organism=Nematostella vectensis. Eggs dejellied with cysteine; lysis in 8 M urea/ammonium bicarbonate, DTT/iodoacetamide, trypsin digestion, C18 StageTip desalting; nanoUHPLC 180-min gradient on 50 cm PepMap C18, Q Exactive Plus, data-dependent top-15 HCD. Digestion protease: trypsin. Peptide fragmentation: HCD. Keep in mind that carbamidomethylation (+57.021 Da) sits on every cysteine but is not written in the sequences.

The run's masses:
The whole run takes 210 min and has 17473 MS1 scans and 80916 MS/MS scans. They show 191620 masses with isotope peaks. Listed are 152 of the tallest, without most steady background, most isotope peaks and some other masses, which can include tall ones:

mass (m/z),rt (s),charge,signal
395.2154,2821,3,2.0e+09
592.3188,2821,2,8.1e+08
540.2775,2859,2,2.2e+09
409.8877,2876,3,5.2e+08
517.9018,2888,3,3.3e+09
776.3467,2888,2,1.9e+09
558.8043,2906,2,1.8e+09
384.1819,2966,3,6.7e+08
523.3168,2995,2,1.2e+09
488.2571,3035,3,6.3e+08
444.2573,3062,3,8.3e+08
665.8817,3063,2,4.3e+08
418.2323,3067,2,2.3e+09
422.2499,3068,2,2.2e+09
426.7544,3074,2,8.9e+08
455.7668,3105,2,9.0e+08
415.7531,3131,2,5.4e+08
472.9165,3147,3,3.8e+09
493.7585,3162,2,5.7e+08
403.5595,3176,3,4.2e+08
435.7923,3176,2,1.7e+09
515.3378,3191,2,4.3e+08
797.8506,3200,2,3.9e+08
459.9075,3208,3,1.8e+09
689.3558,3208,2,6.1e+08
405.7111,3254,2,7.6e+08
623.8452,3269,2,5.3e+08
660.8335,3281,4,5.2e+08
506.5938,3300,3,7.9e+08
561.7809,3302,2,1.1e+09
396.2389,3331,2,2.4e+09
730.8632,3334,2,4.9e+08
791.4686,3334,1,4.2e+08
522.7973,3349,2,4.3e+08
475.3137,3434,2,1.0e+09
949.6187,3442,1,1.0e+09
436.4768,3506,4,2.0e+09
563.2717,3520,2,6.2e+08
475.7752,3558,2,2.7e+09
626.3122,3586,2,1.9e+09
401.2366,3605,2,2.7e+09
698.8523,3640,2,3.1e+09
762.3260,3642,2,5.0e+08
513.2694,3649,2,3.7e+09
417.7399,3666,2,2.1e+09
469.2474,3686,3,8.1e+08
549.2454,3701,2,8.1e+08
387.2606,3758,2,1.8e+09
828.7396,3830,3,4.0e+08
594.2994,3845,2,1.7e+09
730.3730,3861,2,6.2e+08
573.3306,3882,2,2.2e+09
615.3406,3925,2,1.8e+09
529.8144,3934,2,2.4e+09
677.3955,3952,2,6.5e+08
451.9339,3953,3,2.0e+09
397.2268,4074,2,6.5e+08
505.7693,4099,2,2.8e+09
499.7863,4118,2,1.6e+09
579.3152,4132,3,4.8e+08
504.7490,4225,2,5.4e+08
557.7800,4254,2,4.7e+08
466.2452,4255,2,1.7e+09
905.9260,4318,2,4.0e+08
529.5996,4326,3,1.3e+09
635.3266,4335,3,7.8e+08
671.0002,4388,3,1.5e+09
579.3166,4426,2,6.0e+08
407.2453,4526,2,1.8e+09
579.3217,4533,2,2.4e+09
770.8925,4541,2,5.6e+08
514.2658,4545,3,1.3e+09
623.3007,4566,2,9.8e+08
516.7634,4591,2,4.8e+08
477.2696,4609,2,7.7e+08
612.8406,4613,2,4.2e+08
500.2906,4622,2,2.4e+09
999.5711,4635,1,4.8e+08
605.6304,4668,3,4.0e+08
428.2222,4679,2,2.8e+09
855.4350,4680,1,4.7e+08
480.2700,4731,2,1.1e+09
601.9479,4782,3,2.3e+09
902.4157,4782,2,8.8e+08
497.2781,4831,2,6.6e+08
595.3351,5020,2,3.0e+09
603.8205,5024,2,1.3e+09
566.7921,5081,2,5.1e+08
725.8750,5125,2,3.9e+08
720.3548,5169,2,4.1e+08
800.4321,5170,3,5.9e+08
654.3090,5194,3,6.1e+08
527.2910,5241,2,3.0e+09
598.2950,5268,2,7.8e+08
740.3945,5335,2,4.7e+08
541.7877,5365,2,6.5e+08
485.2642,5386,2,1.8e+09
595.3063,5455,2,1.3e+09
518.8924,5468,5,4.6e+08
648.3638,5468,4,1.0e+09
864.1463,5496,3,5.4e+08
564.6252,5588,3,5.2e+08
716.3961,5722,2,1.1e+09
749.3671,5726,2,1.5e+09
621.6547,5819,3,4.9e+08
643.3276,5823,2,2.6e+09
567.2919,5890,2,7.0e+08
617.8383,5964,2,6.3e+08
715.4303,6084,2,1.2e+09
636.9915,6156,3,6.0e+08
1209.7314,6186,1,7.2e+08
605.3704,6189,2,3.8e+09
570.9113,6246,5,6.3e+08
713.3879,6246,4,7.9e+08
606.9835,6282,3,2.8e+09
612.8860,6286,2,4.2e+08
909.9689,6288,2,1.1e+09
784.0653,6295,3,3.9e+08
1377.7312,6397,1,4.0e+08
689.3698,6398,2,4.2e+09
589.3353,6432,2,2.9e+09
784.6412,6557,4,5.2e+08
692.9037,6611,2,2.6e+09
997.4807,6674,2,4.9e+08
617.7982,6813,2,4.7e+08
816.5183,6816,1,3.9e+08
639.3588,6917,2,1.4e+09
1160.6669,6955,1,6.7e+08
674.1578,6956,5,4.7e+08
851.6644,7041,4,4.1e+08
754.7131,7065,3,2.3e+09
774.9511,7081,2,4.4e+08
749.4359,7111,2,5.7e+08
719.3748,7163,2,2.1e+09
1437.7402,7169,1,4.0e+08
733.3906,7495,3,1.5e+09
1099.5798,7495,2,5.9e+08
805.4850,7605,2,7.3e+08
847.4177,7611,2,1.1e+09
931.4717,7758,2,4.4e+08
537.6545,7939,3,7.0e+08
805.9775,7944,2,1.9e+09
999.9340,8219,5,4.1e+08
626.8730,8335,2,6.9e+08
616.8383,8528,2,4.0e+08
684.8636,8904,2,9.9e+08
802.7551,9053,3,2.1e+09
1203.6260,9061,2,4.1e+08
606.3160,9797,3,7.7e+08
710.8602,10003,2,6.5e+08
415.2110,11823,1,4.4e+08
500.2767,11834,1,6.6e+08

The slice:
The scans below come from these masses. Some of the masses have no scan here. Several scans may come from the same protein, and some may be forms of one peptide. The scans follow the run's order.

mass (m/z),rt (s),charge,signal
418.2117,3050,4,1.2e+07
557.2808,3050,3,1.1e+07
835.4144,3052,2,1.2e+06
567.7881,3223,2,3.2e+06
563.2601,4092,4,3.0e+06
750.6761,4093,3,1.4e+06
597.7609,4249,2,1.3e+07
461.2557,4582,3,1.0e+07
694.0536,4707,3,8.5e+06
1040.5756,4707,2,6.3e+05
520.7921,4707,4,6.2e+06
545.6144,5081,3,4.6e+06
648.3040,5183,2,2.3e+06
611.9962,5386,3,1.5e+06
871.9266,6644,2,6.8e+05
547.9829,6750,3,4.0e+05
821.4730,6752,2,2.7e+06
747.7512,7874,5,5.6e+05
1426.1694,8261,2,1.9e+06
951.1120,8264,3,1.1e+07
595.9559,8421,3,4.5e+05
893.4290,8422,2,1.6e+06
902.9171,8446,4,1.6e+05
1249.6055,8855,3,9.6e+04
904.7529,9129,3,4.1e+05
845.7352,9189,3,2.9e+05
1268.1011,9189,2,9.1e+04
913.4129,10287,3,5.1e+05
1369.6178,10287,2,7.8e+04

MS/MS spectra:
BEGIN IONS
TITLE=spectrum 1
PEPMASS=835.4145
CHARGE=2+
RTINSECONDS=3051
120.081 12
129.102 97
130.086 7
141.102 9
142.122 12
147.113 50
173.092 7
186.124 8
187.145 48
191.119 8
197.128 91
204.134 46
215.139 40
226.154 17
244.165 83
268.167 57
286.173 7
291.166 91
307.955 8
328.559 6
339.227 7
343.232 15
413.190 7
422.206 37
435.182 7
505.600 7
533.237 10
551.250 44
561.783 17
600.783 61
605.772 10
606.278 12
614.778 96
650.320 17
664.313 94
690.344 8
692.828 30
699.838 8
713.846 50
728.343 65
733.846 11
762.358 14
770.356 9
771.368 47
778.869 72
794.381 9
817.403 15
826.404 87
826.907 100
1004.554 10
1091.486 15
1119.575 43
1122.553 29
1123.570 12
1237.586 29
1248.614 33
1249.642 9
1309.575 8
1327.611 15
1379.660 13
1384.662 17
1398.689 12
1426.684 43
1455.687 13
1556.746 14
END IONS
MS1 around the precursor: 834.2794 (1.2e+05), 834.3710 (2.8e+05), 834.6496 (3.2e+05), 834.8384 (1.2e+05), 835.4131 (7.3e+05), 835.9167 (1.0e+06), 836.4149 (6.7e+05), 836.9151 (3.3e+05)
Ions assigned: y1 +K = 147.113; y2 +G = 204.134; y3 +S = 291.166; y4 +M = 422.206; y5 +E = 551.250; y7 +KD = 794.381; y10 +ATR = 1122.553; y10^2 = 561.783; y11 +D = 1237.586; y12 +F = 1384.662; y12^2 = 692.828; y13 +A = 1455.687; y13^2 = 728.343; y14 +T = 1556.746; y14^2 = 778.869; b2 +IT = 215.139; b3 +A = 286.173; b9 = 1004.554; b10 +D = 1119.575; b11 +E = 1248.614; b12 +M = 1379.660; b12^2 = 690.344; b13^2 +S = 733.846; b14^2 +G = 762.358; y1-H2O = 129.102; y1-NH3 = 130.086; y2-H2O = 186.124; y5-H2O = 533.237; y14-NH3^2 = 770.356; b2-H2O = 197.128; b3-H2O = 268.167; a2 = 187.145; p-H2O^2 = 826.404; p-NH3^2 = 826.907; int. TA = 173.092; imm F = 120.081
Match: ITAFDATRKDEMSGK
Probability correct: 0.99

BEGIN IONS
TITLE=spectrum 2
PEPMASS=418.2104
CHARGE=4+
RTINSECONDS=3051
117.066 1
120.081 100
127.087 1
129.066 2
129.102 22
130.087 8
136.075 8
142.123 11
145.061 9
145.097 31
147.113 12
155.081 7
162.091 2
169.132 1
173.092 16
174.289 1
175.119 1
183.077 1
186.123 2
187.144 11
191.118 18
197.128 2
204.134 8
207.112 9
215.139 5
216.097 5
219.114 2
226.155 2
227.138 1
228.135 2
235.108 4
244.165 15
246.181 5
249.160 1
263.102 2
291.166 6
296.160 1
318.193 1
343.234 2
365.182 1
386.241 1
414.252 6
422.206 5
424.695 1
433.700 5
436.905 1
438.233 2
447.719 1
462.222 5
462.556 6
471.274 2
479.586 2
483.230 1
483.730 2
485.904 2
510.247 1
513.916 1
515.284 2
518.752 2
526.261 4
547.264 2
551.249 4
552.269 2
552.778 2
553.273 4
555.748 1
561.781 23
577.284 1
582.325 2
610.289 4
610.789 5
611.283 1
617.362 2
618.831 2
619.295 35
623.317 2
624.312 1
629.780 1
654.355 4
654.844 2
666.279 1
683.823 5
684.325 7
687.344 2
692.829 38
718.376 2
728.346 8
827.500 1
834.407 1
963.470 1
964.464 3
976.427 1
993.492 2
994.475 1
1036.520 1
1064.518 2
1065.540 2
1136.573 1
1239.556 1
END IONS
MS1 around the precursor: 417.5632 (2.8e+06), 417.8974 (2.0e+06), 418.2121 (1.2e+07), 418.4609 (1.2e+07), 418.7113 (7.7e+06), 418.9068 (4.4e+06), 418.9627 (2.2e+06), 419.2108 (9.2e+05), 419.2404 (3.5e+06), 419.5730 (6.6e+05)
The same neutral mass as scan 1, at another charge and at about the same time. Recurring here: that scan's y1, y2, y3, y4, y5, y10^2, y12^2 and y13^2.
Ions assigned: y1 +K = 147.113; y2 +G = 204.134; y3 +S = 291.166; y4 +M = 422.206; y5 +E = 551.249; y6 +D = 666.279; y9^2 +TRK = 526.261; y10^2 +A = 561.781; y11^2 +D = 619.295; y12^2 +F = 692.829; y12^3 = 462.222; y13^2 +A = 728.346; y13^3 = 485.904; b2 +IT = 215.139; y1-H2O = 129.102; y1-NH3 = 130.087; y2-H2O = 186.123; y10-H2O^2 = 552.778; y10-NH3^2 = 553.273; y11-H2O^2 = 610.289; y12-H2O^2 = 683.823; b2-H2O = 197.128; a2 = 187.144; int. SG-CO = 117.066; int. SG = 145.061; int. TA-CO = 145.097; int. TA-H2O = 155.081; int. TA = 173.092; int. AF-CO = 191.118; int. AF = 219.114; int. FD-CO = 235.108; int. FD = 263.102; imm F = 120.081; y12^3 M+1 = 462.556; y11-H2O^2 M+1 = 610.789; y12-H2O^2 M+1 = 684.325
Match: ITAFDATRKDEMSGK
Probability correct: 0.99

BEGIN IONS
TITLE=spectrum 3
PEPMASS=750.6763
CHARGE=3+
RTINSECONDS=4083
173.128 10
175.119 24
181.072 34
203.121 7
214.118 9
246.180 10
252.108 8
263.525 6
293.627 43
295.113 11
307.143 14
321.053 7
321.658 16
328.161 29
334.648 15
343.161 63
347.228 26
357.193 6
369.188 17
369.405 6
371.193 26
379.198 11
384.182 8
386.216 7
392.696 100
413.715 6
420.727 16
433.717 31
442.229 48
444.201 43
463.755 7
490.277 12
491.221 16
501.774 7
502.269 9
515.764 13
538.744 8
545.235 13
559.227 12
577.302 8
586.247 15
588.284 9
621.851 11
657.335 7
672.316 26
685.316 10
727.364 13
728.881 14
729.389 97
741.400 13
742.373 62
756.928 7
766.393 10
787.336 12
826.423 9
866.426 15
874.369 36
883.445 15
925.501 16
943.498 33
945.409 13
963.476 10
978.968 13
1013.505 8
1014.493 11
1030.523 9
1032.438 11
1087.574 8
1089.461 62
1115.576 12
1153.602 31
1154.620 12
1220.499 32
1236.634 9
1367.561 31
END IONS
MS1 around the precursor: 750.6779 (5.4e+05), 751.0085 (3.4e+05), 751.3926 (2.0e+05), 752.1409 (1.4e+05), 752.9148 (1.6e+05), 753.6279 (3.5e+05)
Ions assigned: y2 +CK = 307.143; y3 +H = 444.201; y4 +D = 559.227; y5 +I = 672.316; y6 +D = 787.336; y7 +S = 874.369; y8 +A = 945.409; y9 +S = 1032.438; y10 +G = 1089.461; y10^2 = 545.235; y11 +M = 1220.499; y12 +F = 1367.561; b1 +[+43.0058]-H = 181.072; b2 +N = 295.113; b5 +PGH = 586.247; b5^2 = 293.627; b6 +V = 685.316; b6^2 = 343.161; b7^2 +V = 392.696; b8 +V = 883.445; b8^2 = 442.229; b9 +F = 1030.523; b9^2 = 515.764; b6-NH3^2 = 334.648; b7-NH3^2 = 384.182; b8-NH3 = 866.426; b8-NH3^2 = 433.717; int. PGHVV = 490.277
Match: [+43.0058]-HNPGHVVVFMGSASDIDHCK
Probability correct: 0.85

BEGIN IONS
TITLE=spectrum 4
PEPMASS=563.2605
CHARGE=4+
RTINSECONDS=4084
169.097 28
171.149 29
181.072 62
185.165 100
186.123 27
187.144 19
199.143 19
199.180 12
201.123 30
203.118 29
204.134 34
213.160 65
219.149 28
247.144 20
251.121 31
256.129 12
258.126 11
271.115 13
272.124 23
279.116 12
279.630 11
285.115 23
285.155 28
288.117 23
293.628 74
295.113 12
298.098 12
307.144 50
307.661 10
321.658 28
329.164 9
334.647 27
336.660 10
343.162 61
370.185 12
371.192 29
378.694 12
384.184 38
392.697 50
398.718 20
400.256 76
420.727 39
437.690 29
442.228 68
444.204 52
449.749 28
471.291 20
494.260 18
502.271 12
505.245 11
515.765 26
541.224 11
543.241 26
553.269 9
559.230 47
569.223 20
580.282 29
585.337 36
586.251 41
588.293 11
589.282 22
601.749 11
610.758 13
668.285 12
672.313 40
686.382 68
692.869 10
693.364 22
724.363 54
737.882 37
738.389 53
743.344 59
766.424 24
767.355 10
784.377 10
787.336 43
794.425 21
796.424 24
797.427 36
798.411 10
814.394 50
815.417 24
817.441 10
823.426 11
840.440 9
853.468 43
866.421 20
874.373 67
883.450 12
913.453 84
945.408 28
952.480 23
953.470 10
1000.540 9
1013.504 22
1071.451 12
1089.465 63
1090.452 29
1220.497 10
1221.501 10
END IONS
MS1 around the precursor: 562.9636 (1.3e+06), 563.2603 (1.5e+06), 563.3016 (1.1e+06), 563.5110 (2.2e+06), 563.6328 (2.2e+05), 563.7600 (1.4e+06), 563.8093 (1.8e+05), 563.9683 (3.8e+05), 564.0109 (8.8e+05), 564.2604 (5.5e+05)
The same neutral mass as scan 3, in a different charge state and at about the same time. The peaks in common include scan 3's y3, y4, y5, y6, y7, y8, y10 and y11.
Ions assigned: y2 +CK = 307.144; y3 +H = 444.204; y4 +D = 559.230; y5 +I = 672.313; y5^2 = 336.660; y6 +D = 787.336; y7 +S = 874.373; y7^2 = 437.690; y8 +A = 945.408; y10 +GS = 1089.465; y11 +M = 1220.497; y11^2 = 610.758; b1 +[+43.0058]-H = 181.072; b2 +N = 295.113; b5 +PGH = 586.251; b5^2 = 293.628; b6^2 +V = 343.162; b7 +V = 784.377; b7^2 = 392.697; b8 +V = 883.450; b8^2 = 442.228; b9^2 +F = 515.765; y4-H2O = 541.224; y4-H2O^2 = 271.115; y10-H2O = 1071.451; y11-H2O^2 = 601.749; b5-NH3 = 569.223; b5-NH3^2 = 285.115; b6-NH3 = 668.285; b6-NH3^2 = 334.647; b7-NH3 = 767.355; b7-NH3^2 = 384.184; b8-NH3 = 866.421; b9-NH3 = 1013.504; y11 M+1 = 1221.501
Match: [+43.0058]-HNPGHVVVFMGSASDIDHCK
Probability correct: 0.85

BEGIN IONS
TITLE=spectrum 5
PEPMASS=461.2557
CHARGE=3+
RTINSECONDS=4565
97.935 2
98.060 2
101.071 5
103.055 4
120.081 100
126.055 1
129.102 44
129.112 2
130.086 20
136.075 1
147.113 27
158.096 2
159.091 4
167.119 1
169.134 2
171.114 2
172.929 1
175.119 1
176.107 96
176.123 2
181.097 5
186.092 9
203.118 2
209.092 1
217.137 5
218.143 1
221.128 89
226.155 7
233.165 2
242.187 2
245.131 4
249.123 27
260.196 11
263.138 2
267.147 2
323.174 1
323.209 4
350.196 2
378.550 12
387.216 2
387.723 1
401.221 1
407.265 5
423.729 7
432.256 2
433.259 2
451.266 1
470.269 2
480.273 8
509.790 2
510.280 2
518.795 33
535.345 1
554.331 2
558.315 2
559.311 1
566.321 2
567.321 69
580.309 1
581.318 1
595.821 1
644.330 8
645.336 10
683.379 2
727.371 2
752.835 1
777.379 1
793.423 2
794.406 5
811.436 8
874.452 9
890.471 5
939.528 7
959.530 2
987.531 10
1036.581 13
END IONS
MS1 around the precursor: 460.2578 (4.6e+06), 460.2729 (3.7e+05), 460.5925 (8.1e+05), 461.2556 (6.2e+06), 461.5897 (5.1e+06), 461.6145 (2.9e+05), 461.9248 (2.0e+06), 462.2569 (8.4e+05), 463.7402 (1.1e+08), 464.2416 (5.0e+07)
Ions assigned: y1 +K = 147.113; y2 +L = 260.196; y3 +F = 407.265; y4 +F = 554.331; y5 +E = 683.379; y6 +Q = 811.436; y7 +K = 939.528; y7^2 = 470.269; y8 +P = 1036.581; y8^2 = 518.795; y9^2 +P = 567.321; y9^3 = 378.550; b2 +FT = 249.123; b6^2 = 350.196; y1-H2O = 129.102; y1-NH3 = 130.086; y2-H2O = 242.187; y6-H2O = 793.423; y6-NH3 = 794.406; y8-H2O^2 = 509.790; y8-NH3^2 = 510.280; y9-H2O^2 = 558.315; a2 = 221.128; int. PK = 226.155; int. PPK = 323.209; int. PPKQ = 451.266; int. PPKQE = 580.309; int. PPKQEF = 727.371; imm Q = 101.071; imm F = 120.081
Match: FTPPKQEFFLK
Probability correct: 0.99

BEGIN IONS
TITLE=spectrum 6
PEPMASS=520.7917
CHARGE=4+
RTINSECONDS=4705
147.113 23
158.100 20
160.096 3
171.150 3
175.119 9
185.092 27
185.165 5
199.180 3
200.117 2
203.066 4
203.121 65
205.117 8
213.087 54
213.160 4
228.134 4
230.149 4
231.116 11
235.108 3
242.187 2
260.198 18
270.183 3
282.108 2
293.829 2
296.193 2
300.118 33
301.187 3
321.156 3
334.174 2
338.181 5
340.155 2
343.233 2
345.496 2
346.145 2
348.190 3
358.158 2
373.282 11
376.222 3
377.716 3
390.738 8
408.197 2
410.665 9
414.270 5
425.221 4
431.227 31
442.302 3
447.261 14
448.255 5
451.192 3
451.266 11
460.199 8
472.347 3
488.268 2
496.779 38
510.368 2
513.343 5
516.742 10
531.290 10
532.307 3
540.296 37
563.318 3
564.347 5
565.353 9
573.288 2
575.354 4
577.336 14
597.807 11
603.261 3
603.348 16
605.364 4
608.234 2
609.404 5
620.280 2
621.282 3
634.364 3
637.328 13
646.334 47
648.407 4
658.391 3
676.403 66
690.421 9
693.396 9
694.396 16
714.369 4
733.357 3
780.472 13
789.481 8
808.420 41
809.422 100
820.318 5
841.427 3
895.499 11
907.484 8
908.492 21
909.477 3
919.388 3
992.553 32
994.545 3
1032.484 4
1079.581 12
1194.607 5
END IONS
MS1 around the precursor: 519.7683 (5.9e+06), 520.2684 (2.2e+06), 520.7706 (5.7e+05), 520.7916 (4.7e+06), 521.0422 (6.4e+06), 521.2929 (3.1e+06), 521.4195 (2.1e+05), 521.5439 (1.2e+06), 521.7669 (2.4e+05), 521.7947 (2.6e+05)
Ions assigned: y1 +K = 147.113; y2 +L = 260.198; y3 +L = 373.282; y4 +V = 472.347; y5 +H = 609.404; y7 +GN = 780.472; y7^2 = 390.738; y8 +D = 895.499; y8^2 = 448.255; y9 +P = 992.553; y9^2 = 496.779; y10 +S = 1079.581; y10^2 = 540.296; y11 +D = 1194.607; y11^2 = 597.807; y12^2 +P = 646.334; y12^3 = 431.227; b2 +TK = 230.149; b3 +I = 343.233; b4 +V = 442.302; b5 +Y = 605.364; b6 +A = 676.403; b7 +L = 789.481; y2-H2O = 242.187; y9-NH3^2 = 488.268; y10-H2O^2 = 531.290; y12-H2O^2 = 637.328; b6-H2O = 658.391; a6 = 648.407; int. PDS-H2O = 282.108; int. PDS = 300.118; int. VYA = 334.174; int. YAL = 348.190; int. IVY = 376.222; int. GNHV = 408.197; int. IVYA = 447.261; int. PDGNHV = 620.280
Match: TKIVYALPDSPDGNHVLLK
Probability correct: 0.99

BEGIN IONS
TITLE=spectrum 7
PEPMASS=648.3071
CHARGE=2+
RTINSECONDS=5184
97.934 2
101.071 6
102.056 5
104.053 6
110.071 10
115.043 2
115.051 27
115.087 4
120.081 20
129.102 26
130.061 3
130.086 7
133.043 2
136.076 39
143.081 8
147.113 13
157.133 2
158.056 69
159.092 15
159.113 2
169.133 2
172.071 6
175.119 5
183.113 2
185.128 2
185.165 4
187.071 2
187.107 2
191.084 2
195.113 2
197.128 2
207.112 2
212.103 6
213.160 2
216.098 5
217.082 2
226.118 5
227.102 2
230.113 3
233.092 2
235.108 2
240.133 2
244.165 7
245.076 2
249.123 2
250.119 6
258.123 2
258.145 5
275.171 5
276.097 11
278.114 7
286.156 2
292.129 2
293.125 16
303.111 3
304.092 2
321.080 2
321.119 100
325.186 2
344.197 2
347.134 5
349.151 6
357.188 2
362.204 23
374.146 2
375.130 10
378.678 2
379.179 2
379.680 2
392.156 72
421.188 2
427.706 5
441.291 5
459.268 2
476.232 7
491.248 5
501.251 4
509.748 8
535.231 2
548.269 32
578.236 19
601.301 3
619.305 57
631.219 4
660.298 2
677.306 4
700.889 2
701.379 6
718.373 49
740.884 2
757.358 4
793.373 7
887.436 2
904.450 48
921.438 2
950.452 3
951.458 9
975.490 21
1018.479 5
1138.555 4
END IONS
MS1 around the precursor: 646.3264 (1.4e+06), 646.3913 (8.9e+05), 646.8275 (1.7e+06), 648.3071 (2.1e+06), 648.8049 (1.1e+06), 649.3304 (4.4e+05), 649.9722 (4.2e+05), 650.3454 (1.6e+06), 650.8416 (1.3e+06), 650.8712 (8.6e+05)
Ions assigned: y1 +K = 147.113; y2 +Q = 275.171; y3 +S = 362.204; y4 +E = 491.248; y5 +G = 548.269; y6 +A = 619.305; y7 +V = 718.373; y8 +W = 904.450; y9 +A = 975.490; y10 +Y = 1138.555; b1 +[+43.0058]-N = 158.056; b2 +Y = 321.119; b3 +A = 392.156; b4 +W = 578.236; b5 +V = 677.306; y1-H2O = 129.102; y1-NH3 = 130.086; y2-NH3 = 258.145; y3-H2O = 344.197; y6-H2O = 601.301; b2-H2O = 303.111; b2-NH3 = 304.092; b3-H2O = 374.146; b3-NH3 = 375.130; a1 = 130.061; a2 = 293.125; int. GE = 187.071; int. YA-CO = 207.112; int. SQ = 216.098; int. ES = 217.082; int. YA = 235.108; int. AW = 258.123; int. WV = 286.156; int. YAW = 421.188; imm Q = 101.071; imm E = 102.056; imm Y = 136.076; imm W = 159.092
Match: [+43.0058]-NYAWVAGESQK
Probability correct: 0.90

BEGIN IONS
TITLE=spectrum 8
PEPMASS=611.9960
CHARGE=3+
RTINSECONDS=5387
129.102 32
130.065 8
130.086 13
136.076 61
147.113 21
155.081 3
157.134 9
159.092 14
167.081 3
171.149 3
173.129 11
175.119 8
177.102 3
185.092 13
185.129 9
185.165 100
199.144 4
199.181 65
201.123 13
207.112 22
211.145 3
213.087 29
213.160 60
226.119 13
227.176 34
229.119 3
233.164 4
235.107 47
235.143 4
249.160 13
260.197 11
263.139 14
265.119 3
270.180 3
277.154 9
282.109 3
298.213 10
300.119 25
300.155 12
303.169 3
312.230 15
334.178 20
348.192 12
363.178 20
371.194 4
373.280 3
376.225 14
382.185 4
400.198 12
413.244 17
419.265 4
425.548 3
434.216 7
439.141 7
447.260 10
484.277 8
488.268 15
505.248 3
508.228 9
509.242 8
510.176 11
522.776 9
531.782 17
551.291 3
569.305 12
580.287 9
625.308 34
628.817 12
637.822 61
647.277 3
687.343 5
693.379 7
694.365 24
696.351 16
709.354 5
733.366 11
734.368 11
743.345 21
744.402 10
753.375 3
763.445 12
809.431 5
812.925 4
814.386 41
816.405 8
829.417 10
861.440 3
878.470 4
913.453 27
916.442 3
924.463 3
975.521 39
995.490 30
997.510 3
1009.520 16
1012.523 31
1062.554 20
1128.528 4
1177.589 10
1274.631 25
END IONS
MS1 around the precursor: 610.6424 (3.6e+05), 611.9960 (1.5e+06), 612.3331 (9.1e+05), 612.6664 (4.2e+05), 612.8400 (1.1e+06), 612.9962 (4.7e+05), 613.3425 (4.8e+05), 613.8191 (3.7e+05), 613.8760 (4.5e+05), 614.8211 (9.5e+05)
Against scan 6, the neutral mass is about 246.17 Da lighter. The peaks in common include scan 6's y1, y2 and y3.
Ions assigned: y1 +K = 147.113; y2 +L = 260.197; y3 +L = 373.280; y7 = 763.445; y8 +D = 878.470; y9 +P = 975.521; y9^2 = 488.268; y10 +S = 1062.554; y10^2 = 531.782; y11 +D = 1177.589; y12 +P = 1274.631; y12^2 = 637.822; y13^2 +L = 694.365; b2 +IV = 213.160; b3 +Y = 376.225; b4 +A = 447.260; y1-H2O = 129.102; y1-NH3 = 130.086; y8-NH3 = 861.440; y10-H2O^2 = 522.776; y11-H2O^2 = 580.287; y12-H2O^2 = 628.817; a2 = 185.165; a4 = 419.265; int. PDS-H2O = 282.109; int. PDS = 300.119; int. VYA = 334.178; int. YAL = 348.192; imm Y = 136.076
Match: IVYALPDSPDGN[-17.0265]HVLLK
Probability correct: 0.70

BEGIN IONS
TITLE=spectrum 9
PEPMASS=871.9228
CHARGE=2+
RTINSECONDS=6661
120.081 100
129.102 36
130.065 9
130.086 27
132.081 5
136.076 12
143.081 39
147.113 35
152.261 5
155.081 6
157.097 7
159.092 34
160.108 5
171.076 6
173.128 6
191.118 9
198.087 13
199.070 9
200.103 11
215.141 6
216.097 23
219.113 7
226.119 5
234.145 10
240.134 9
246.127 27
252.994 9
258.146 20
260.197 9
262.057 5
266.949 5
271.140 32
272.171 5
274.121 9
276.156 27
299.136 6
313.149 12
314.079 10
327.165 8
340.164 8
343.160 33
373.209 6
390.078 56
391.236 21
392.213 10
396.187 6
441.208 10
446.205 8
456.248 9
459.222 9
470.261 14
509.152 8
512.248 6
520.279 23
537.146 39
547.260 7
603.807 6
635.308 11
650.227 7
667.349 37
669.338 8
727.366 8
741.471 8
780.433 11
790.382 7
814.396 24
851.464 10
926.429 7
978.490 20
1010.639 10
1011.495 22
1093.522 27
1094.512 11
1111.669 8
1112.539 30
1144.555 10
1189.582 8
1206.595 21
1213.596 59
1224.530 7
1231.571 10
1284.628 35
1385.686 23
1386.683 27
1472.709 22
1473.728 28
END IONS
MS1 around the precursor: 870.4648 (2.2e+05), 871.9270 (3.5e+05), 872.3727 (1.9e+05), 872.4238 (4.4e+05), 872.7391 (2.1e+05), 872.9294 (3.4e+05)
Ions assigned: y1 +K = 147.113; y2 +L = 260.197; y3 +M = 391.236; y4 +E = 520.279; y5 +F = 667.349; y6 +I = 780.433; y7 +A = 851.464; y8 +C = 1011.495; y9 +T = 1112.539; y10 +T = 1213.596; y11 +A = 1284.628; y12 +T = 1385.686; y13 +S = 1472.709; b2 +AA = 143.081; b3 +Q = 271.140; b5 +ST = 459.222; y1-H2O = 129.102; y1-NH3 = 130.086; b4-H2O = 340.164; b5-H2O = 441.208; b6-H2O = 512.248; int. QS-H2O = 198.087; int. AQ = 200.103; int. QS = 216.097; int. TCAI = 446.205; imm F = 120.081; y12 M+1 = 1386.683
Match: AAQSTATTCAIFEMLK
Probability correct: 0.99

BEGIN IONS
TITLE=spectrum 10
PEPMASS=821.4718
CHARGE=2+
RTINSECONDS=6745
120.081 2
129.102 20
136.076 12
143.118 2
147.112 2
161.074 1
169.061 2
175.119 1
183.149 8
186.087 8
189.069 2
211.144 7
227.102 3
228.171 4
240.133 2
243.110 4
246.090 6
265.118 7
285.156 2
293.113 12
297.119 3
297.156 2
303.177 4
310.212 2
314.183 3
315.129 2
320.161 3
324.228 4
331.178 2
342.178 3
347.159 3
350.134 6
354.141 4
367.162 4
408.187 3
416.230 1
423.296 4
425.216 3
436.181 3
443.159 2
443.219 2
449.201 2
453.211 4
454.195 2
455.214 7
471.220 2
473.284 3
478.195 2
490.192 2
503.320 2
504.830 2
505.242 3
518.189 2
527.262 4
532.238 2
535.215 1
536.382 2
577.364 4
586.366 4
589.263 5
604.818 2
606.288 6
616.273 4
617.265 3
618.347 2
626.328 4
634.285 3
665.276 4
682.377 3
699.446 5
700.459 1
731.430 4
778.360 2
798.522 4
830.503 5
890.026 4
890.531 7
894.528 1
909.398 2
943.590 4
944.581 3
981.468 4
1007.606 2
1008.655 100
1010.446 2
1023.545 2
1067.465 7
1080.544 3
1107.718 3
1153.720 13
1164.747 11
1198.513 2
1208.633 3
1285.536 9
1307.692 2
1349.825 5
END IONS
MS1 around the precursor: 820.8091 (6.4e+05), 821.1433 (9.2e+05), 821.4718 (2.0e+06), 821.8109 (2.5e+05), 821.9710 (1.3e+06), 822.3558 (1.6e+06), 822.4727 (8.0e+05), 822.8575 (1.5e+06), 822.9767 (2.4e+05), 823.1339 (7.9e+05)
Ions assigned: y1 +R = 175.119; y3 +AG = 303.177; y5 +AV = 473.284; y6 +I = 586.366; y7 +I = 699.446; y8 +V = 798.522; y10 +PI = 1008.655; y10^2 = 504.830; y11 +V = 1107.718; y12 +G = 1164.747; y14 +GQ = 1349.825; b2 +YE = 293.113; b3 +G = 350.134; b4 +Q = 478.195; b5 +G = 535.215; b6 +V = 634.285; y15-NH3^2 = 731.430; b5-NH3 = 518.189; b6-H2O = 616.273; a2 = 265.118; a6 = 606.288; int. PI-CO = 183.149; int. GQ = 186.087; int. PI = 211.144; int. GQG = 243.110; int. QGV = 285.156; int. EGQ-H2O = 297.119; int. VPI = 310.212; int. EGQ = 315.129; int. GQGV = 342.178; int. PIVI = 423.296; int. PIVII = 536.382; imm Y = 136.076
Match: YEGQGVPIVIIAVAGR
Probability correct: 0.99

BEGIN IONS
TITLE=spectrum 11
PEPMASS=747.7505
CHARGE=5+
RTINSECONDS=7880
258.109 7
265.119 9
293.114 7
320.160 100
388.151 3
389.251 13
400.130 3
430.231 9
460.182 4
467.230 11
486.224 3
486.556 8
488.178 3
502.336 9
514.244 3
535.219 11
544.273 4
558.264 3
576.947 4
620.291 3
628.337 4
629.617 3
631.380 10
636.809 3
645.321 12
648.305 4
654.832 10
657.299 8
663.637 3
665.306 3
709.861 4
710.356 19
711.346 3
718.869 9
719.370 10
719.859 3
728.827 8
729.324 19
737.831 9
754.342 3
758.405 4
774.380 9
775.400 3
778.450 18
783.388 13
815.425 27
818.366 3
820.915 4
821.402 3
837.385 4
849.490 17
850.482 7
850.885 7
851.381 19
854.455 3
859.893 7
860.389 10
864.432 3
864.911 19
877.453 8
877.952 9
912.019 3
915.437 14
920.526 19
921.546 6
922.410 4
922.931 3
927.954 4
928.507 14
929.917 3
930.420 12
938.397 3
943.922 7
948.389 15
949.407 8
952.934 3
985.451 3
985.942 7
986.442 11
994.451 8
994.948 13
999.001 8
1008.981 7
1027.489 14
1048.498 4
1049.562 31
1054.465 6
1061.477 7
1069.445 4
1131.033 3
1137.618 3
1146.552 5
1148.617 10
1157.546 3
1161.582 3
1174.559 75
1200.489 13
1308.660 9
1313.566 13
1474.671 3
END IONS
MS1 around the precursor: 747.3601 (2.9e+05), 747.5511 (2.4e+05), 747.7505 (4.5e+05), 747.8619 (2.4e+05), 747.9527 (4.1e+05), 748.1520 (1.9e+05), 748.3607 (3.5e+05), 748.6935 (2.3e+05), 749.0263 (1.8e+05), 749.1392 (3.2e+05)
Ions assigned: y4 = 389.251; y5 +I = 502.336; y6 +E = 631.380; y7 +F = 778.450; y8 +A = 849.490; y9 +A = 920.526; y10 +E = 1049.562; y11 +V = 1148.617; y12 +C = 1308.660; y12^2 = 654.832; y13^2 +Q = 718.869; y14^2 +E = 783.388; y15^2 +Y = 864.911; y15^3 = 576.947; y16^2 +T = 915.437; b2 +QE = 258.109; b12 = 1474.671; b12^2 = 737.831; b14^2 +PF = 859.893; b15^2 +W = 952.934; y13-H2O^2 = 709.861; y13-NH3^2 = 710.356; y14-H2O^2 = 774.380; b3-NH3 = 388.151; b4-NH3 = 535.219; b5-NH3 = 648.305; b6-H2O = 775.400; b12-H2O^2 = 728.827; b12-NH3^2 = 729.324; b14-H2O^2 = 850.885; b14-NH3^2 = 851.381; b15-H2O^2 = 943.922; b16-H2O^2 = 994.451; b16-NH3^2 = 994.948; y13^2 M+1 = 719.370; b14^2 M+1 = 860.389
Match: QEFFLKDDAQHDPFWTYEQCVEAAFEIGGKK at M+1
Probability correct: 0.98

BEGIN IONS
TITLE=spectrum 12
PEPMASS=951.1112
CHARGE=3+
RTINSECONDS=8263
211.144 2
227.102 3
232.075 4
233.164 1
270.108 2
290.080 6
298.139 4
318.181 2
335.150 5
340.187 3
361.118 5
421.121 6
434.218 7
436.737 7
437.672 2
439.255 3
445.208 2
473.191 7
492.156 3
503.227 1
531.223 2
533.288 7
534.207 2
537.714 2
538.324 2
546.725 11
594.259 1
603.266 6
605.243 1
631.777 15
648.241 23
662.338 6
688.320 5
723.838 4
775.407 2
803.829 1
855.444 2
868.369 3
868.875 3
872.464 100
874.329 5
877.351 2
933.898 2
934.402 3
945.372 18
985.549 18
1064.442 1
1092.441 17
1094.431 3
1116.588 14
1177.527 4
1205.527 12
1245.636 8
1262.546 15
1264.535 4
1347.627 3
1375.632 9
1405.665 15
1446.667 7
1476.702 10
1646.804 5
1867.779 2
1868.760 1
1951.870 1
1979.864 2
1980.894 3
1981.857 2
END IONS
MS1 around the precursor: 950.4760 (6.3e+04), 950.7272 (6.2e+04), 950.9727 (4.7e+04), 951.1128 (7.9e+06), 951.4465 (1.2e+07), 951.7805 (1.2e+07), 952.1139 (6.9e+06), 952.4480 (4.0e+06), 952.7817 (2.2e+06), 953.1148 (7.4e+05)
Ions assigned: y2 +CR = 335.150; y3 +V = 434.218; y4 +V = 533.288; y6 +LE = 775.407; y7 +P = 872.464; y7^2 = 436.737; y8 +I = 985.549; y9 +M = 1116.588; y10 +E = 1245.636; y11 +C = 1405.665; y12 +A = 1476.702; y14 +GI = 1646.804; b5 = 648.241; b7 +PE = 874.329; b7^2 = 437.672; b8 +A = 945.372; b8^2 = 473.191; b9 +F = 1092.441; b9^2 = 546.725; b10 +I = 1205.527; b10^2 = 603.266; b11 +G = 1262.546; b11^2 = 631.777; b12 +I = 1375.632; b12^2 = 688.320; b13 +A = 1446.667; b13^2 = 723.838; b15^2 +CE = 868.369; b16^2 +M = 933.898; b17 +I = 1979.864; y7-NH3 = 855.444; b9-H2O^2 = 537.714; b10-H2O^2 = 594.259; a9 = 1064.442; a10 = 1177.527; a12 = 1347.627; a17 = 1951.870; int. IP = 211.144; int. PE = 227.102; int. AC = 232.075; int. CE = 290.080; int. PEA = 298.139; int. FIG = 318.181; int. PLE = 340.187; int. ACE = 361.118; int. CEM = 421.121; int. PLEV = 439.255; int. PEAF = 445.208; int. ACEM = 492.156; int. CEMI = 534.207; int. PLEVV = 538.324; b15^2 M+1 = 868.875; b16^2 M+1 = 934.402
Match: RCESDPEAFIGIACEMIPLEVVCR
Probability correct: 0.99

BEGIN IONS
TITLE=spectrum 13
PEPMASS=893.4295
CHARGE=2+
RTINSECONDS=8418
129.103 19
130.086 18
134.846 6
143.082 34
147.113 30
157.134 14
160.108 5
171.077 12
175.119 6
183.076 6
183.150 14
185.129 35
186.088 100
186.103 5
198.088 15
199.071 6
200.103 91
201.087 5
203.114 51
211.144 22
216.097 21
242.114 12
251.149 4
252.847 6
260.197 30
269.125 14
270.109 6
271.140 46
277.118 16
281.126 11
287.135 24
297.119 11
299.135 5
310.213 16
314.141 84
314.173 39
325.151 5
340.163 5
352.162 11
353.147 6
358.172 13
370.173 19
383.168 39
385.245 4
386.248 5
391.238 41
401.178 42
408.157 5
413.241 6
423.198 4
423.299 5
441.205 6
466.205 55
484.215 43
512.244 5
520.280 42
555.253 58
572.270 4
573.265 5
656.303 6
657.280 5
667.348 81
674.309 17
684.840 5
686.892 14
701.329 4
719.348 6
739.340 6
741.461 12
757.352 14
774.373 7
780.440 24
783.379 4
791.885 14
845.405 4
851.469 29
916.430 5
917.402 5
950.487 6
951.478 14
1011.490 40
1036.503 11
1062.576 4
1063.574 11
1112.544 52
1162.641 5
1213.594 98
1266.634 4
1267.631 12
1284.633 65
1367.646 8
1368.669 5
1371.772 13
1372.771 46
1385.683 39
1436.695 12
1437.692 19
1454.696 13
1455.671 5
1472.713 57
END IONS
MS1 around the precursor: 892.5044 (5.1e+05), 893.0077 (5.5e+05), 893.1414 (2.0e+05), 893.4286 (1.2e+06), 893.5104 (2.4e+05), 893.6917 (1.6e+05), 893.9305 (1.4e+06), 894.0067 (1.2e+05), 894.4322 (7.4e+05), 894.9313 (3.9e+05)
Compared with scan 9, this peptide measures about 43.01 Da heavier. The peaks in common include that scan's y5, y6, y7, y9, y10, y11, y12 and y13. Shifted by that mass: that scan's b2 to 186.088.
Ions assigned: y1 +K = 147.113; y2 +L = 260.197; y3 +M = 391.238; y4 +E = 520.280; y5 +F = 667.348; y6 +I = 780.440; y7 +A = 851.469; y9 +TC = 1112.544; y10 +T = 1213.594; y11 +A = 1284.633; y12 +T = 1385.683; y13 +S = 1472.713; b2 +[+43.0058]-AA = 186.088; b4 +QS = 401.178; b6 +TA = 573.265; b7 +T = 674.309; y1-H2O = 129.103; y1-NH3 = 130.086; y13-H2O = 1454.696; y14-H2O^2 = 791.885; b3-NH3 = 297.119; b4-H2O = 383.168; b5-H2O = 484.215; b6-H2O = 555.253; b7-H2O = 656.303; b7-NH3 = 657.280; b8-H2O = 757.352; int. AI-CO = 157.134; int. AI = 185.129; int. QS-H2O = 198.088; int. AQ = 200.103; int. QS = 216.097; int. AQS-H2O = 269.125; int. FE = 277.118; int. AQS = 287.135; int. FEM = 408.157
Match: [+43.0058]-AAQSTATTCAIFEMLK
Probability correct: 0.85

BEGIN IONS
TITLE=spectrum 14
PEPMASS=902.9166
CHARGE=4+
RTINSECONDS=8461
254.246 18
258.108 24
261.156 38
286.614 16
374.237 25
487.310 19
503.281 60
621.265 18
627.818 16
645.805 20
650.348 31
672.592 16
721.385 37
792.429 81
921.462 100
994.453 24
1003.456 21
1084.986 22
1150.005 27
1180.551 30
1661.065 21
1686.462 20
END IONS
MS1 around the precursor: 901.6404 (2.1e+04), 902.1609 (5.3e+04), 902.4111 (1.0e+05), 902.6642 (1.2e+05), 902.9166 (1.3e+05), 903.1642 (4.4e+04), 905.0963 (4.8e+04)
Ions assigned: y3 +GGK = 261.156; y4 +I = 374.237; y5 +E = 503.281; y6 +F = 650.348; y7 +A = 721.385; y8 +A = 792.429; y9 +E = 921.462; y11 +CV = 1180.551; b2 +QE = 258.108; b16^2 = 1003.456; b17^2 +Y = 1084.986; y12-H2O^2 = 645.805; b16-H2O^2 = 994.453
Match: QEFFLKDDAQHDPFWTYEQCVEAAFEIGGK at M+3
Probability correct: 0.90

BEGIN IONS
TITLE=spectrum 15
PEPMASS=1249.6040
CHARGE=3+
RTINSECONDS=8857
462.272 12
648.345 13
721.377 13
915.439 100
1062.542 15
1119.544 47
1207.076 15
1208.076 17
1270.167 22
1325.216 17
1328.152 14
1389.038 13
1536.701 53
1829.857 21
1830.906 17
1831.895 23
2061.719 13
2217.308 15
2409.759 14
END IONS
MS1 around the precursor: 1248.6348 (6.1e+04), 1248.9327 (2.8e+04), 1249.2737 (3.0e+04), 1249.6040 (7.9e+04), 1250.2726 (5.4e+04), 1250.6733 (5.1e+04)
Ions assigned: y4 = 462.272; y5 +W = 648.345; y9 = 1062.542; y10 +G = 1119.544; y14 = 1536.701; y17 +PPV = 1829.857; y17^2 = 915.439; y22^2 = 1207.076; b8-H2O = 721.377
Match: SN[+0.9840]GLGPVLSGNTSFPVINCPPVSSGWGAEDVWSSLR at M+2
Probability correct: 0.50
Runners-up: SNGLGPVLSGN[+0.9840]TSFPVINCPPVSSGWGAEDVWSSLR at M+2 [0.05]

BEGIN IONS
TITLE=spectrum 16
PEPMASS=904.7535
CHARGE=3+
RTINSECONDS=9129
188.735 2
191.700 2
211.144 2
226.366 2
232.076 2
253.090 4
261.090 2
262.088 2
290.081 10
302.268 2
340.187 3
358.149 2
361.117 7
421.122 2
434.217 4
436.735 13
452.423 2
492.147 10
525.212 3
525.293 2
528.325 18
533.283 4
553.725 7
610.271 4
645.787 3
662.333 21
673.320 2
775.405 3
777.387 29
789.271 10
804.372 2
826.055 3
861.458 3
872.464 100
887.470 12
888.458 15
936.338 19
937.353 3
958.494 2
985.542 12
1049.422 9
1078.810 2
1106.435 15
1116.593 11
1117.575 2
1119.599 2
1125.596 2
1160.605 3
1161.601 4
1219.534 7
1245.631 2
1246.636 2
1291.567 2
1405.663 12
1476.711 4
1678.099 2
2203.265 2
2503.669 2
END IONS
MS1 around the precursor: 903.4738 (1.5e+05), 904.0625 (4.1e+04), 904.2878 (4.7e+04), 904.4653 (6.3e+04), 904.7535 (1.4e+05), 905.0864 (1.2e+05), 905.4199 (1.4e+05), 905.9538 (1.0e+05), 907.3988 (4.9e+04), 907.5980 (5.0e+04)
Ions assigned: y3 +VCR = 434.217; y4 +V = 533.283; y5 +E = 662.333; y6 +L = 775.405; y7 +P = 872.464; y7^2 = 436.735; y8 +I = 985.542; y15^2 = 888.458; b2 +CE = 290.081; b4 +SD = 492.147; b7 +PEA = 789.271; b8 +F = 936.338; b9 +I = 1049.422; b10 +G = 1106.435; b11 +I = 1219.534; a2 = 262.088; int. IP = 211.144; int. AC = 232.076; int. PLE = 340.187; int. ACE = 361.117
Match: CESDPEAFIGIACEM[+15.9949]IPLEVVCR at M+1
Probability correct: 0.90

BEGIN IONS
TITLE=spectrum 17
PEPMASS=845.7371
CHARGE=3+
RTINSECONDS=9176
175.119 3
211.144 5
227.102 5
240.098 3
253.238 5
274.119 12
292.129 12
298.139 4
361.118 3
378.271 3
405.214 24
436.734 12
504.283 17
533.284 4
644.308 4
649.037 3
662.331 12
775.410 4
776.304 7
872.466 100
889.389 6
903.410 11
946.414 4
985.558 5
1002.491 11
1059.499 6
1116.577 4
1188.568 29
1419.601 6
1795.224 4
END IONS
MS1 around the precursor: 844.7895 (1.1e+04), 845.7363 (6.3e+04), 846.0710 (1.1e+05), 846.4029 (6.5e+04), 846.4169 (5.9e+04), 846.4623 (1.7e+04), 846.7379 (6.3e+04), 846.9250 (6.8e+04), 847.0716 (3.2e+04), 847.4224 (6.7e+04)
Relative to scan 12, this peptide measures about 316.12 Da lighter. Shared peaks include that scan's y4, y6, y7, y7^2, y8 and y9. Moved by the same mass: that scan's b9 to 776.304 (b7 here), b10 to 889.389 (b8 here), b11 to 946.414 (b9 here), b12 to 1059.499 (b10 here).
Ions assigned: y1 +R = 175.119; y4 +VVC = 533.284; y5 +E = 662.331; y6 +L = 775.410; y7 +P = 872.466; y7^2 = 436.734; y8 +I = 985.558; y9 +M = 1116.577; b7 = 776.304; b8 +I = 889.389; b9 +G = 946.414; b10 +I = 1059.499; b13 +ACE = 1419.601; y5-H2O = 644.308; int. IP = 211.144; int. PE = 227.102; int. PEA = 298.139; int. ACE = 361.118
Match: ESDPEAFIGIACEMIPLEVVCR
Probability correct: 0.99

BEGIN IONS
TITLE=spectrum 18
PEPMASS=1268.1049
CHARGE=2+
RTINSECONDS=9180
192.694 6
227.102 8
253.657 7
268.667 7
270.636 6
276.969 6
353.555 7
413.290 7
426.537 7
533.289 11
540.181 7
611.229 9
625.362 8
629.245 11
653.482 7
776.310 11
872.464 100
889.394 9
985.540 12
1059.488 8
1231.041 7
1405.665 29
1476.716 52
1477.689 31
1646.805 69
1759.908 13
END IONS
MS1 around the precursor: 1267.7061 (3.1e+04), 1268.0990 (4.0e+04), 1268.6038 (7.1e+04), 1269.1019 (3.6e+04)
The same neutral mass as scan 17, in a different charge state and at about the same time. Recurring here: that scan's b7, b8, b10, y4, y7 and y8.
Ions assigned: y4 = 533.289; y7 +PLE = 872.464; y8 +I = 985.540; y11 +CEM = 1405.665; y12 +A = 1476.716; y14 +GI = 1646.805; y15 +I = 1759.908; b6 = 629.245; b7 +F = 776.310; b8 +I = 889.394; b10 +GI = 1059.488; b6-H2O = 611.229; int. PE = 227.102
Match: ESDPEAFIGIACEMIPLEVVCR
Probability correct: 0.90

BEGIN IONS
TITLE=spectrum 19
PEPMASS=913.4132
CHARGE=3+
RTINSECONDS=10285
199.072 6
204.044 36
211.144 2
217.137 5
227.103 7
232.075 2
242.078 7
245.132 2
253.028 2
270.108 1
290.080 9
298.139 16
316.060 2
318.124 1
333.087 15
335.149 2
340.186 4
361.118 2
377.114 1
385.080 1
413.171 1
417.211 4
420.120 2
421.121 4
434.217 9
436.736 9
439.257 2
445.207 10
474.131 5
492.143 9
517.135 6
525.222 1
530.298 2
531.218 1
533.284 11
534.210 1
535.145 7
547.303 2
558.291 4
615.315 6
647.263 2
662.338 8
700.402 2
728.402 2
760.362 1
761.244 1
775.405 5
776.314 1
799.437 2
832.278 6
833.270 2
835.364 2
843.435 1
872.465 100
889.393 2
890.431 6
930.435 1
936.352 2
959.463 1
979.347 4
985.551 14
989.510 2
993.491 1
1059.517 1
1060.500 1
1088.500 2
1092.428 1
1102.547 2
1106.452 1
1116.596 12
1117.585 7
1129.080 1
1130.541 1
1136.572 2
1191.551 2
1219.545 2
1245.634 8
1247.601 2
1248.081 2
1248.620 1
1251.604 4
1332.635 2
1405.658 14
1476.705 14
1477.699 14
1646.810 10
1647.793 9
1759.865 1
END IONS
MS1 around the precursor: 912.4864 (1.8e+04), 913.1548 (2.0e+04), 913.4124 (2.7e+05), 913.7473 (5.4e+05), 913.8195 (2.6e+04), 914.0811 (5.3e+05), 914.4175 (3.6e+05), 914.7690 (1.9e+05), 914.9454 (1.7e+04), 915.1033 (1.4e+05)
Relative to scan 12, the neutral mass is about 113.09 Da lighter. Shared peaks include that scan's y7, y7^2, y8, y9, y10, y11, y12 and y14. Shifted by that mass: scan 12's b5 to 535.145 (b4 here), b7 to 761.244 (b6 here), b8 to 832.278 (b7 here), b9 to 979.347 (b8 here), b10 to 1092.428 (b9 here).
Ions assigned: y2 +CR = 335.149; y3 +V = 434.217; y4 +V = 533.284; y5 +E = 662.338; y6 +L = 775.405; y7 +P = 872.465; y7^2 = 436.736; y8 +I = 985.551; y9 +M = 1116.596; y10 +E = 1245.634; y11 +C = 1405.658; y12 +A = 1476.705; y14 +GI = 1646.810; y15 +I = 1759.865; y17^2 +AF = 989.510; y19^2 +PE = 1102.547; b1 +[+43.0058]-C = 204.044; b2 +E = 333.087; b3 +S = 420.120; b4 +D = 535.145; b6 +PE = 761.244; b7 +A = 832.278; b8 +F = 979.347; b9 +I = 1092.428; y2-NH3 = 318.124; b4-H2O = 517.135; int. IP = 211.144; int. MI-CO = 217.137; int. PE = 227.103; int. AC = 232.075; int. MI = 245.132; int. CE = 290.080; int. PEA = 298.139; int. PLE = 340.186; int. ACE = 361.118; int. CEM = 421.121; int. PLEV = 439.257; int. PEAF = 445.207; int. PEAFI = 558.291; int. PEAFIG = 615.315; y12 M+1 = 1477.699
Match: [+43.0058]-CESDPEAFIGIACEMIPLEVVCR
Probability correct: 0.90

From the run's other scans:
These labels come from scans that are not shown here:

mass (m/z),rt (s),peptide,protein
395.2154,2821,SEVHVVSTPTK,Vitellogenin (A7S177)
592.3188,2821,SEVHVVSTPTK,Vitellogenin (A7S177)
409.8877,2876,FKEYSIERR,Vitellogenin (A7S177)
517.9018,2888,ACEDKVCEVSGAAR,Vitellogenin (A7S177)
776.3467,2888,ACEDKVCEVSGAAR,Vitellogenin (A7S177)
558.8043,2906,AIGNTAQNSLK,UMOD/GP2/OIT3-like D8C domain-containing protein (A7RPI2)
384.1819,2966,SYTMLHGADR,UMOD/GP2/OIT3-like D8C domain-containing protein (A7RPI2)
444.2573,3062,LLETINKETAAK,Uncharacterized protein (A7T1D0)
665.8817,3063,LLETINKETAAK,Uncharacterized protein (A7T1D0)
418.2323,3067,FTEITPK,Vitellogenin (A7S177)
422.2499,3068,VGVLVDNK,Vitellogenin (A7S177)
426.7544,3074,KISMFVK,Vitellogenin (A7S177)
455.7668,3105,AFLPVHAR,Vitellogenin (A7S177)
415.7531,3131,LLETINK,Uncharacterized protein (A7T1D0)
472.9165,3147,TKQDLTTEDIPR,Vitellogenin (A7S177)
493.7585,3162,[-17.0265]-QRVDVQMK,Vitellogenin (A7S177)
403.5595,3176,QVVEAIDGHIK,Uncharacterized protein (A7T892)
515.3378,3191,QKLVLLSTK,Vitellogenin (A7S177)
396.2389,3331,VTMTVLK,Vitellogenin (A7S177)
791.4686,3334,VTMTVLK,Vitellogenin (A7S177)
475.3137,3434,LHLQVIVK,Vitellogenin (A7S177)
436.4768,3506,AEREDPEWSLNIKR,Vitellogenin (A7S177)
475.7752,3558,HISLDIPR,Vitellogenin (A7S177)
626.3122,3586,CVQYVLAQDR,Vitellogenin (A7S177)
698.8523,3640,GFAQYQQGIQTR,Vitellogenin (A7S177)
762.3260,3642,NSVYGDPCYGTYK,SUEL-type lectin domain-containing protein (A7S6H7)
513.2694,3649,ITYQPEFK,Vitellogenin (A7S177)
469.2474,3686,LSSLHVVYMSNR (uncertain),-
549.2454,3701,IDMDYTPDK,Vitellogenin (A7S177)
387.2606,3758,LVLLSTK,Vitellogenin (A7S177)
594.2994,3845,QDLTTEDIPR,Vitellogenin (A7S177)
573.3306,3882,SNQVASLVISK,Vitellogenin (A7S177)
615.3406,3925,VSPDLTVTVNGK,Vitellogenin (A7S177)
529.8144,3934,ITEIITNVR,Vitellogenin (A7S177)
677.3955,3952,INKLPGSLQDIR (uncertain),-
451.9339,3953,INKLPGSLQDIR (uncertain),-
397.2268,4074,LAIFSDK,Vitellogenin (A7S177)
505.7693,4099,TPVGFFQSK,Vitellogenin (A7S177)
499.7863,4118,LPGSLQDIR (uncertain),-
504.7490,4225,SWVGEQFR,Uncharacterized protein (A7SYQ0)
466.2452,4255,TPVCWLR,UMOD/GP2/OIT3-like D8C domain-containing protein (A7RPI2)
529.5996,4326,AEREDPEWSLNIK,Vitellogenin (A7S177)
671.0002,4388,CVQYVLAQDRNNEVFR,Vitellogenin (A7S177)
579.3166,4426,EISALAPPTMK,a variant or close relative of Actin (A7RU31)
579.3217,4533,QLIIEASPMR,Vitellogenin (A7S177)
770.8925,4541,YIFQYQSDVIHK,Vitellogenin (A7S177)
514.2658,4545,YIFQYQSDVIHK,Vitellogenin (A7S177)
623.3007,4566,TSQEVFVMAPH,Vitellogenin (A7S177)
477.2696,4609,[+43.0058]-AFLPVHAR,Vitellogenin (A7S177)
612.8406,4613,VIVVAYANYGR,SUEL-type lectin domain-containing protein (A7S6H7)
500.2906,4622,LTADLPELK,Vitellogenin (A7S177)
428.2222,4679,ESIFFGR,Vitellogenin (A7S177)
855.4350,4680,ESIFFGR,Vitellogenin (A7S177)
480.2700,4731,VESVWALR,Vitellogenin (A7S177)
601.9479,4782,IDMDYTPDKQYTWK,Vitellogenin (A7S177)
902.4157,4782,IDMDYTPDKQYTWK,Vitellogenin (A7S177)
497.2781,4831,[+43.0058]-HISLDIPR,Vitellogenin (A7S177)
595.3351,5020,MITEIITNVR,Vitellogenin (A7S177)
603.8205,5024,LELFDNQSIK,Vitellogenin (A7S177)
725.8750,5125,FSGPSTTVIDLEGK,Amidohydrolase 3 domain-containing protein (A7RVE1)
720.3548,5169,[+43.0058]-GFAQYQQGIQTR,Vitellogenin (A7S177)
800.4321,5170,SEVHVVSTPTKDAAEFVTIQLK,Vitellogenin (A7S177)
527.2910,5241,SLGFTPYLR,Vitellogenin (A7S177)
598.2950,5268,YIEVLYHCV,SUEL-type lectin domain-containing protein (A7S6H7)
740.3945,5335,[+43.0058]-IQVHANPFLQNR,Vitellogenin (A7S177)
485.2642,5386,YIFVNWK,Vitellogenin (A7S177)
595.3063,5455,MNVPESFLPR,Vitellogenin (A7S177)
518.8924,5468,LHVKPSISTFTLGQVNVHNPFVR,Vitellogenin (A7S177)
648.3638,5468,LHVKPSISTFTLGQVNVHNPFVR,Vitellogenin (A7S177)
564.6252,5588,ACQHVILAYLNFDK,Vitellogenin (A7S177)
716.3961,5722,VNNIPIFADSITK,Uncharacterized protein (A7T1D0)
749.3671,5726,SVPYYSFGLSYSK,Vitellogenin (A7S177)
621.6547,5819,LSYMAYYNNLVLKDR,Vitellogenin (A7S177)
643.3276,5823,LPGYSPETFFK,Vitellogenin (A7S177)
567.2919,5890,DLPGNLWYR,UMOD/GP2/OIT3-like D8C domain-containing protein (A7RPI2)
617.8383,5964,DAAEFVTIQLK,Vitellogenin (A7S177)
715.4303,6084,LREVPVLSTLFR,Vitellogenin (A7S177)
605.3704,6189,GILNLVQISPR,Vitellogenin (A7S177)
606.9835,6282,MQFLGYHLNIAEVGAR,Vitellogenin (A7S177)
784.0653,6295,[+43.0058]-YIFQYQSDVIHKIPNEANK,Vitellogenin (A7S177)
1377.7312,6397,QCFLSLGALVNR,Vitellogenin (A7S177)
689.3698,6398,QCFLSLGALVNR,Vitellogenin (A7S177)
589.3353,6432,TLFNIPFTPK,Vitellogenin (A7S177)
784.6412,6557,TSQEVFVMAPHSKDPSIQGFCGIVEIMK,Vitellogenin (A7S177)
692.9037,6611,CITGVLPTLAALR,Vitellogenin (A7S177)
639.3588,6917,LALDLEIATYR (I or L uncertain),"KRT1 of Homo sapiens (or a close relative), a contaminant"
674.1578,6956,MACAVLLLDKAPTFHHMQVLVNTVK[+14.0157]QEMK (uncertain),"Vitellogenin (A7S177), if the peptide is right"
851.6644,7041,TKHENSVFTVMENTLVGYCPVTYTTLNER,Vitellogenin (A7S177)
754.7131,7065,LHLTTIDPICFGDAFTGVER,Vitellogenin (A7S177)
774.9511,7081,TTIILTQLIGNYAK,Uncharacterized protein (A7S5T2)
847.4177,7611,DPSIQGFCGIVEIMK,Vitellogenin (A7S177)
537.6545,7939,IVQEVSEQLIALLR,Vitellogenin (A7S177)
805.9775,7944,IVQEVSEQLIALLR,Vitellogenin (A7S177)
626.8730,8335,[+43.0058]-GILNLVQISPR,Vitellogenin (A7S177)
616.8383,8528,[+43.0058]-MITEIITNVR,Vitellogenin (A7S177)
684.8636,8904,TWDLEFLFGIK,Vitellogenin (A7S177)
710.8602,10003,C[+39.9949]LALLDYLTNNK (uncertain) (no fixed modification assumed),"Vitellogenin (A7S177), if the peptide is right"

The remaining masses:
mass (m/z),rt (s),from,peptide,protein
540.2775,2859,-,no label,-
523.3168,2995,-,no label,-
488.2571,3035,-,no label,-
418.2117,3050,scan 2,ITAFDATRKDEMSGK,PurE domain-containing protein (A7T273)
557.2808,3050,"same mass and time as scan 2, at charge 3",ITAFDATRKDEMSGK,PurE domain-containing protein (A7T273)
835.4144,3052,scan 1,ITAFDATRKDEMSGK,PurE domain-containing protein (A7T273)
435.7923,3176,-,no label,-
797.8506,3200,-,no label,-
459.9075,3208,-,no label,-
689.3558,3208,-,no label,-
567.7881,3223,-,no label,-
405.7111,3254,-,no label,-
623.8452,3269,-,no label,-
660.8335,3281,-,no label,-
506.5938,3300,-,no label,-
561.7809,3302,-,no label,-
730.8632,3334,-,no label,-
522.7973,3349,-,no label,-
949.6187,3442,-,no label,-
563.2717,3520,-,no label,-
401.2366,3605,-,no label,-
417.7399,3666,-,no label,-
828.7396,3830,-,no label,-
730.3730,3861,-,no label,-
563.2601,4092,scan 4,[+43.0058]-HNPGHVVVFMGSASDIDHCK,PurE domain-containing protein (A7T273)
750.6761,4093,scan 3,[+43.0058]-HNPGHVVVFMGSASDIDHCK,PurE domain-containing protein (A7T273)
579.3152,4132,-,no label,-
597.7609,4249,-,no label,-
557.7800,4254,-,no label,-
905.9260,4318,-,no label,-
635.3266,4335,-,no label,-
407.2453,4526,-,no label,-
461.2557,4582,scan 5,FTPPKQEFFLK,PurE domain-containing protein (A7T273)
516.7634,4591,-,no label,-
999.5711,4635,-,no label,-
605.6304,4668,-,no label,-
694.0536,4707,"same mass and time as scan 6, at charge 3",TKIVYALPDSPDGNHVLLK,PurE domain-containing protein (A7T273)
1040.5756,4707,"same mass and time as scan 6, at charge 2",TKIVYALPDSPDGNHVLLK,PurE domain-containing protein (A7T273)
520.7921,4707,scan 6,TKIVYALPDSPDGNHVLLK,PurE domain-containing protein (A7T273)
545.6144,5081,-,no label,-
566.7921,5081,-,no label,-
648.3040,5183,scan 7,[+43.0058]-NYAWVAGESQK,PurE domain-containing protein (A7T273)
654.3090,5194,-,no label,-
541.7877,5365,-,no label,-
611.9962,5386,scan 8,IVYALPDSPDGN[-17.0265]HVLLK (uncertain),"PurE domain-containing protein (A7T273), if the peptide is right"
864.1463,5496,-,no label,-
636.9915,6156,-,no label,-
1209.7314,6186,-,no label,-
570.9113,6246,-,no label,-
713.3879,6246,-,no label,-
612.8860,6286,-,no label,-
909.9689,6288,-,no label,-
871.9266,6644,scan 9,AAQSTATTCAIFEMLK,PurE domain-containing protein (A7T273)
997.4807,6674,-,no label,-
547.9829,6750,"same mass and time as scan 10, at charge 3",YEGQGVPIVIIAVAGR,PurE domain-containing protein (A7T273)
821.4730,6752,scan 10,YEGQGVPIVIIAVAGR,PurE domain-containing protein (A7T273)
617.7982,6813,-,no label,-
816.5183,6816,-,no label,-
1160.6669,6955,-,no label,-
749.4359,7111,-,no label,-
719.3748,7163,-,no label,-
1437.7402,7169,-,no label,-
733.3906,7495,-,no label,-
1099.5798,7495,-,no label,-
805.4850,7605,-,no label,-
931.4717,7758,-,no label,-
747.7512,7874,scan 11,QEFFLKDDAQHDPFWTYEQCVEAAFEIGGKK at M+1,PurE domain-containing protein (A7T273)
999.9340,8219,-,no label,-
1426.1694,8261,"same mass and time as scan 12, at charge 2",RCESDPEAFIGIACEMIPLEVVCR,PurE domain-containing protein (A7T273)
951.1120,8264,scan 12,RCESDPEAFIGIACEMIPLEVVCR,PurE domain-containing protein (A7T273)
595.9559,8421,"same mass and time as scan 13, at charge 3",[+43.0058]-AAQSTATTCAIFEMLK,PurE domain-containing protein (A7T273)
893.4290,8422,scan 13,[+43.0058]-AAQSTATTCAIFEMLK,PurE domain-containing protein (A7T273)
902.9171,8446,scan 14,QEFFLKDDAQHDPFWTYEQCVEAAFEIGGK at M+3,PurE domain-containing protein (A7T273)
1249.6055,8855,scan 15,SN[+0.9840]GLGPVLSGNTSFPVINCPPVSSGWGAEDVWSSLR at M+2 (uncertain),"PurE domain-containing protein (A7T273), if the peptide is right"
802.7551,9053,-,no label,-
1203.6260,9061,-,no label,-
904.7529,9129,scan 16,CESDPEAFIGIACEM[+15.9949]IPLEVVCR at M+1,PurE domain-containing protein (A7T273)
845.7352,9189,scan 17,ESDPEAFIGIACEMIPLEVVCR,PurE domain-containing protein (A7T273)
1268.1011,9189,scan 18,ESDPEAFIGIACEMIPLEVVCR,PurE domain-containing protein (A7T273)
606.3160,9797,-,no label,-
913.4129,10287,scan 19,[+43.0058]-CESDPEAFIGIACEMIPLEVVCR,PurE domain-containing protein (A7T273)
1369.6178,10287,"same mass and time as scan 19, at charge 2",[+43.0058]-CESDPEAFIGIACEMIPLEVVCR,PurE domain-containing protein (A7T273)
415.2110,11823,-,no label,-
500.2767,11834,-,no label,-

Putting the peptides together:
- Scans 1, 2, 3, 4, 5, 6, 7, 9, 10, 11, 12, 13, 14, 16, 17, 18 and 19: 12 peptides of PurE domain-containing protein (NEMVEDRAFT_v1g142804, A7T273). These scans cover residues 12-30, 35-65, 76-99, 119-154, 246-256, 260-279 and 313-328 of its 421 residues. Scans 8 and 15 may belong here too.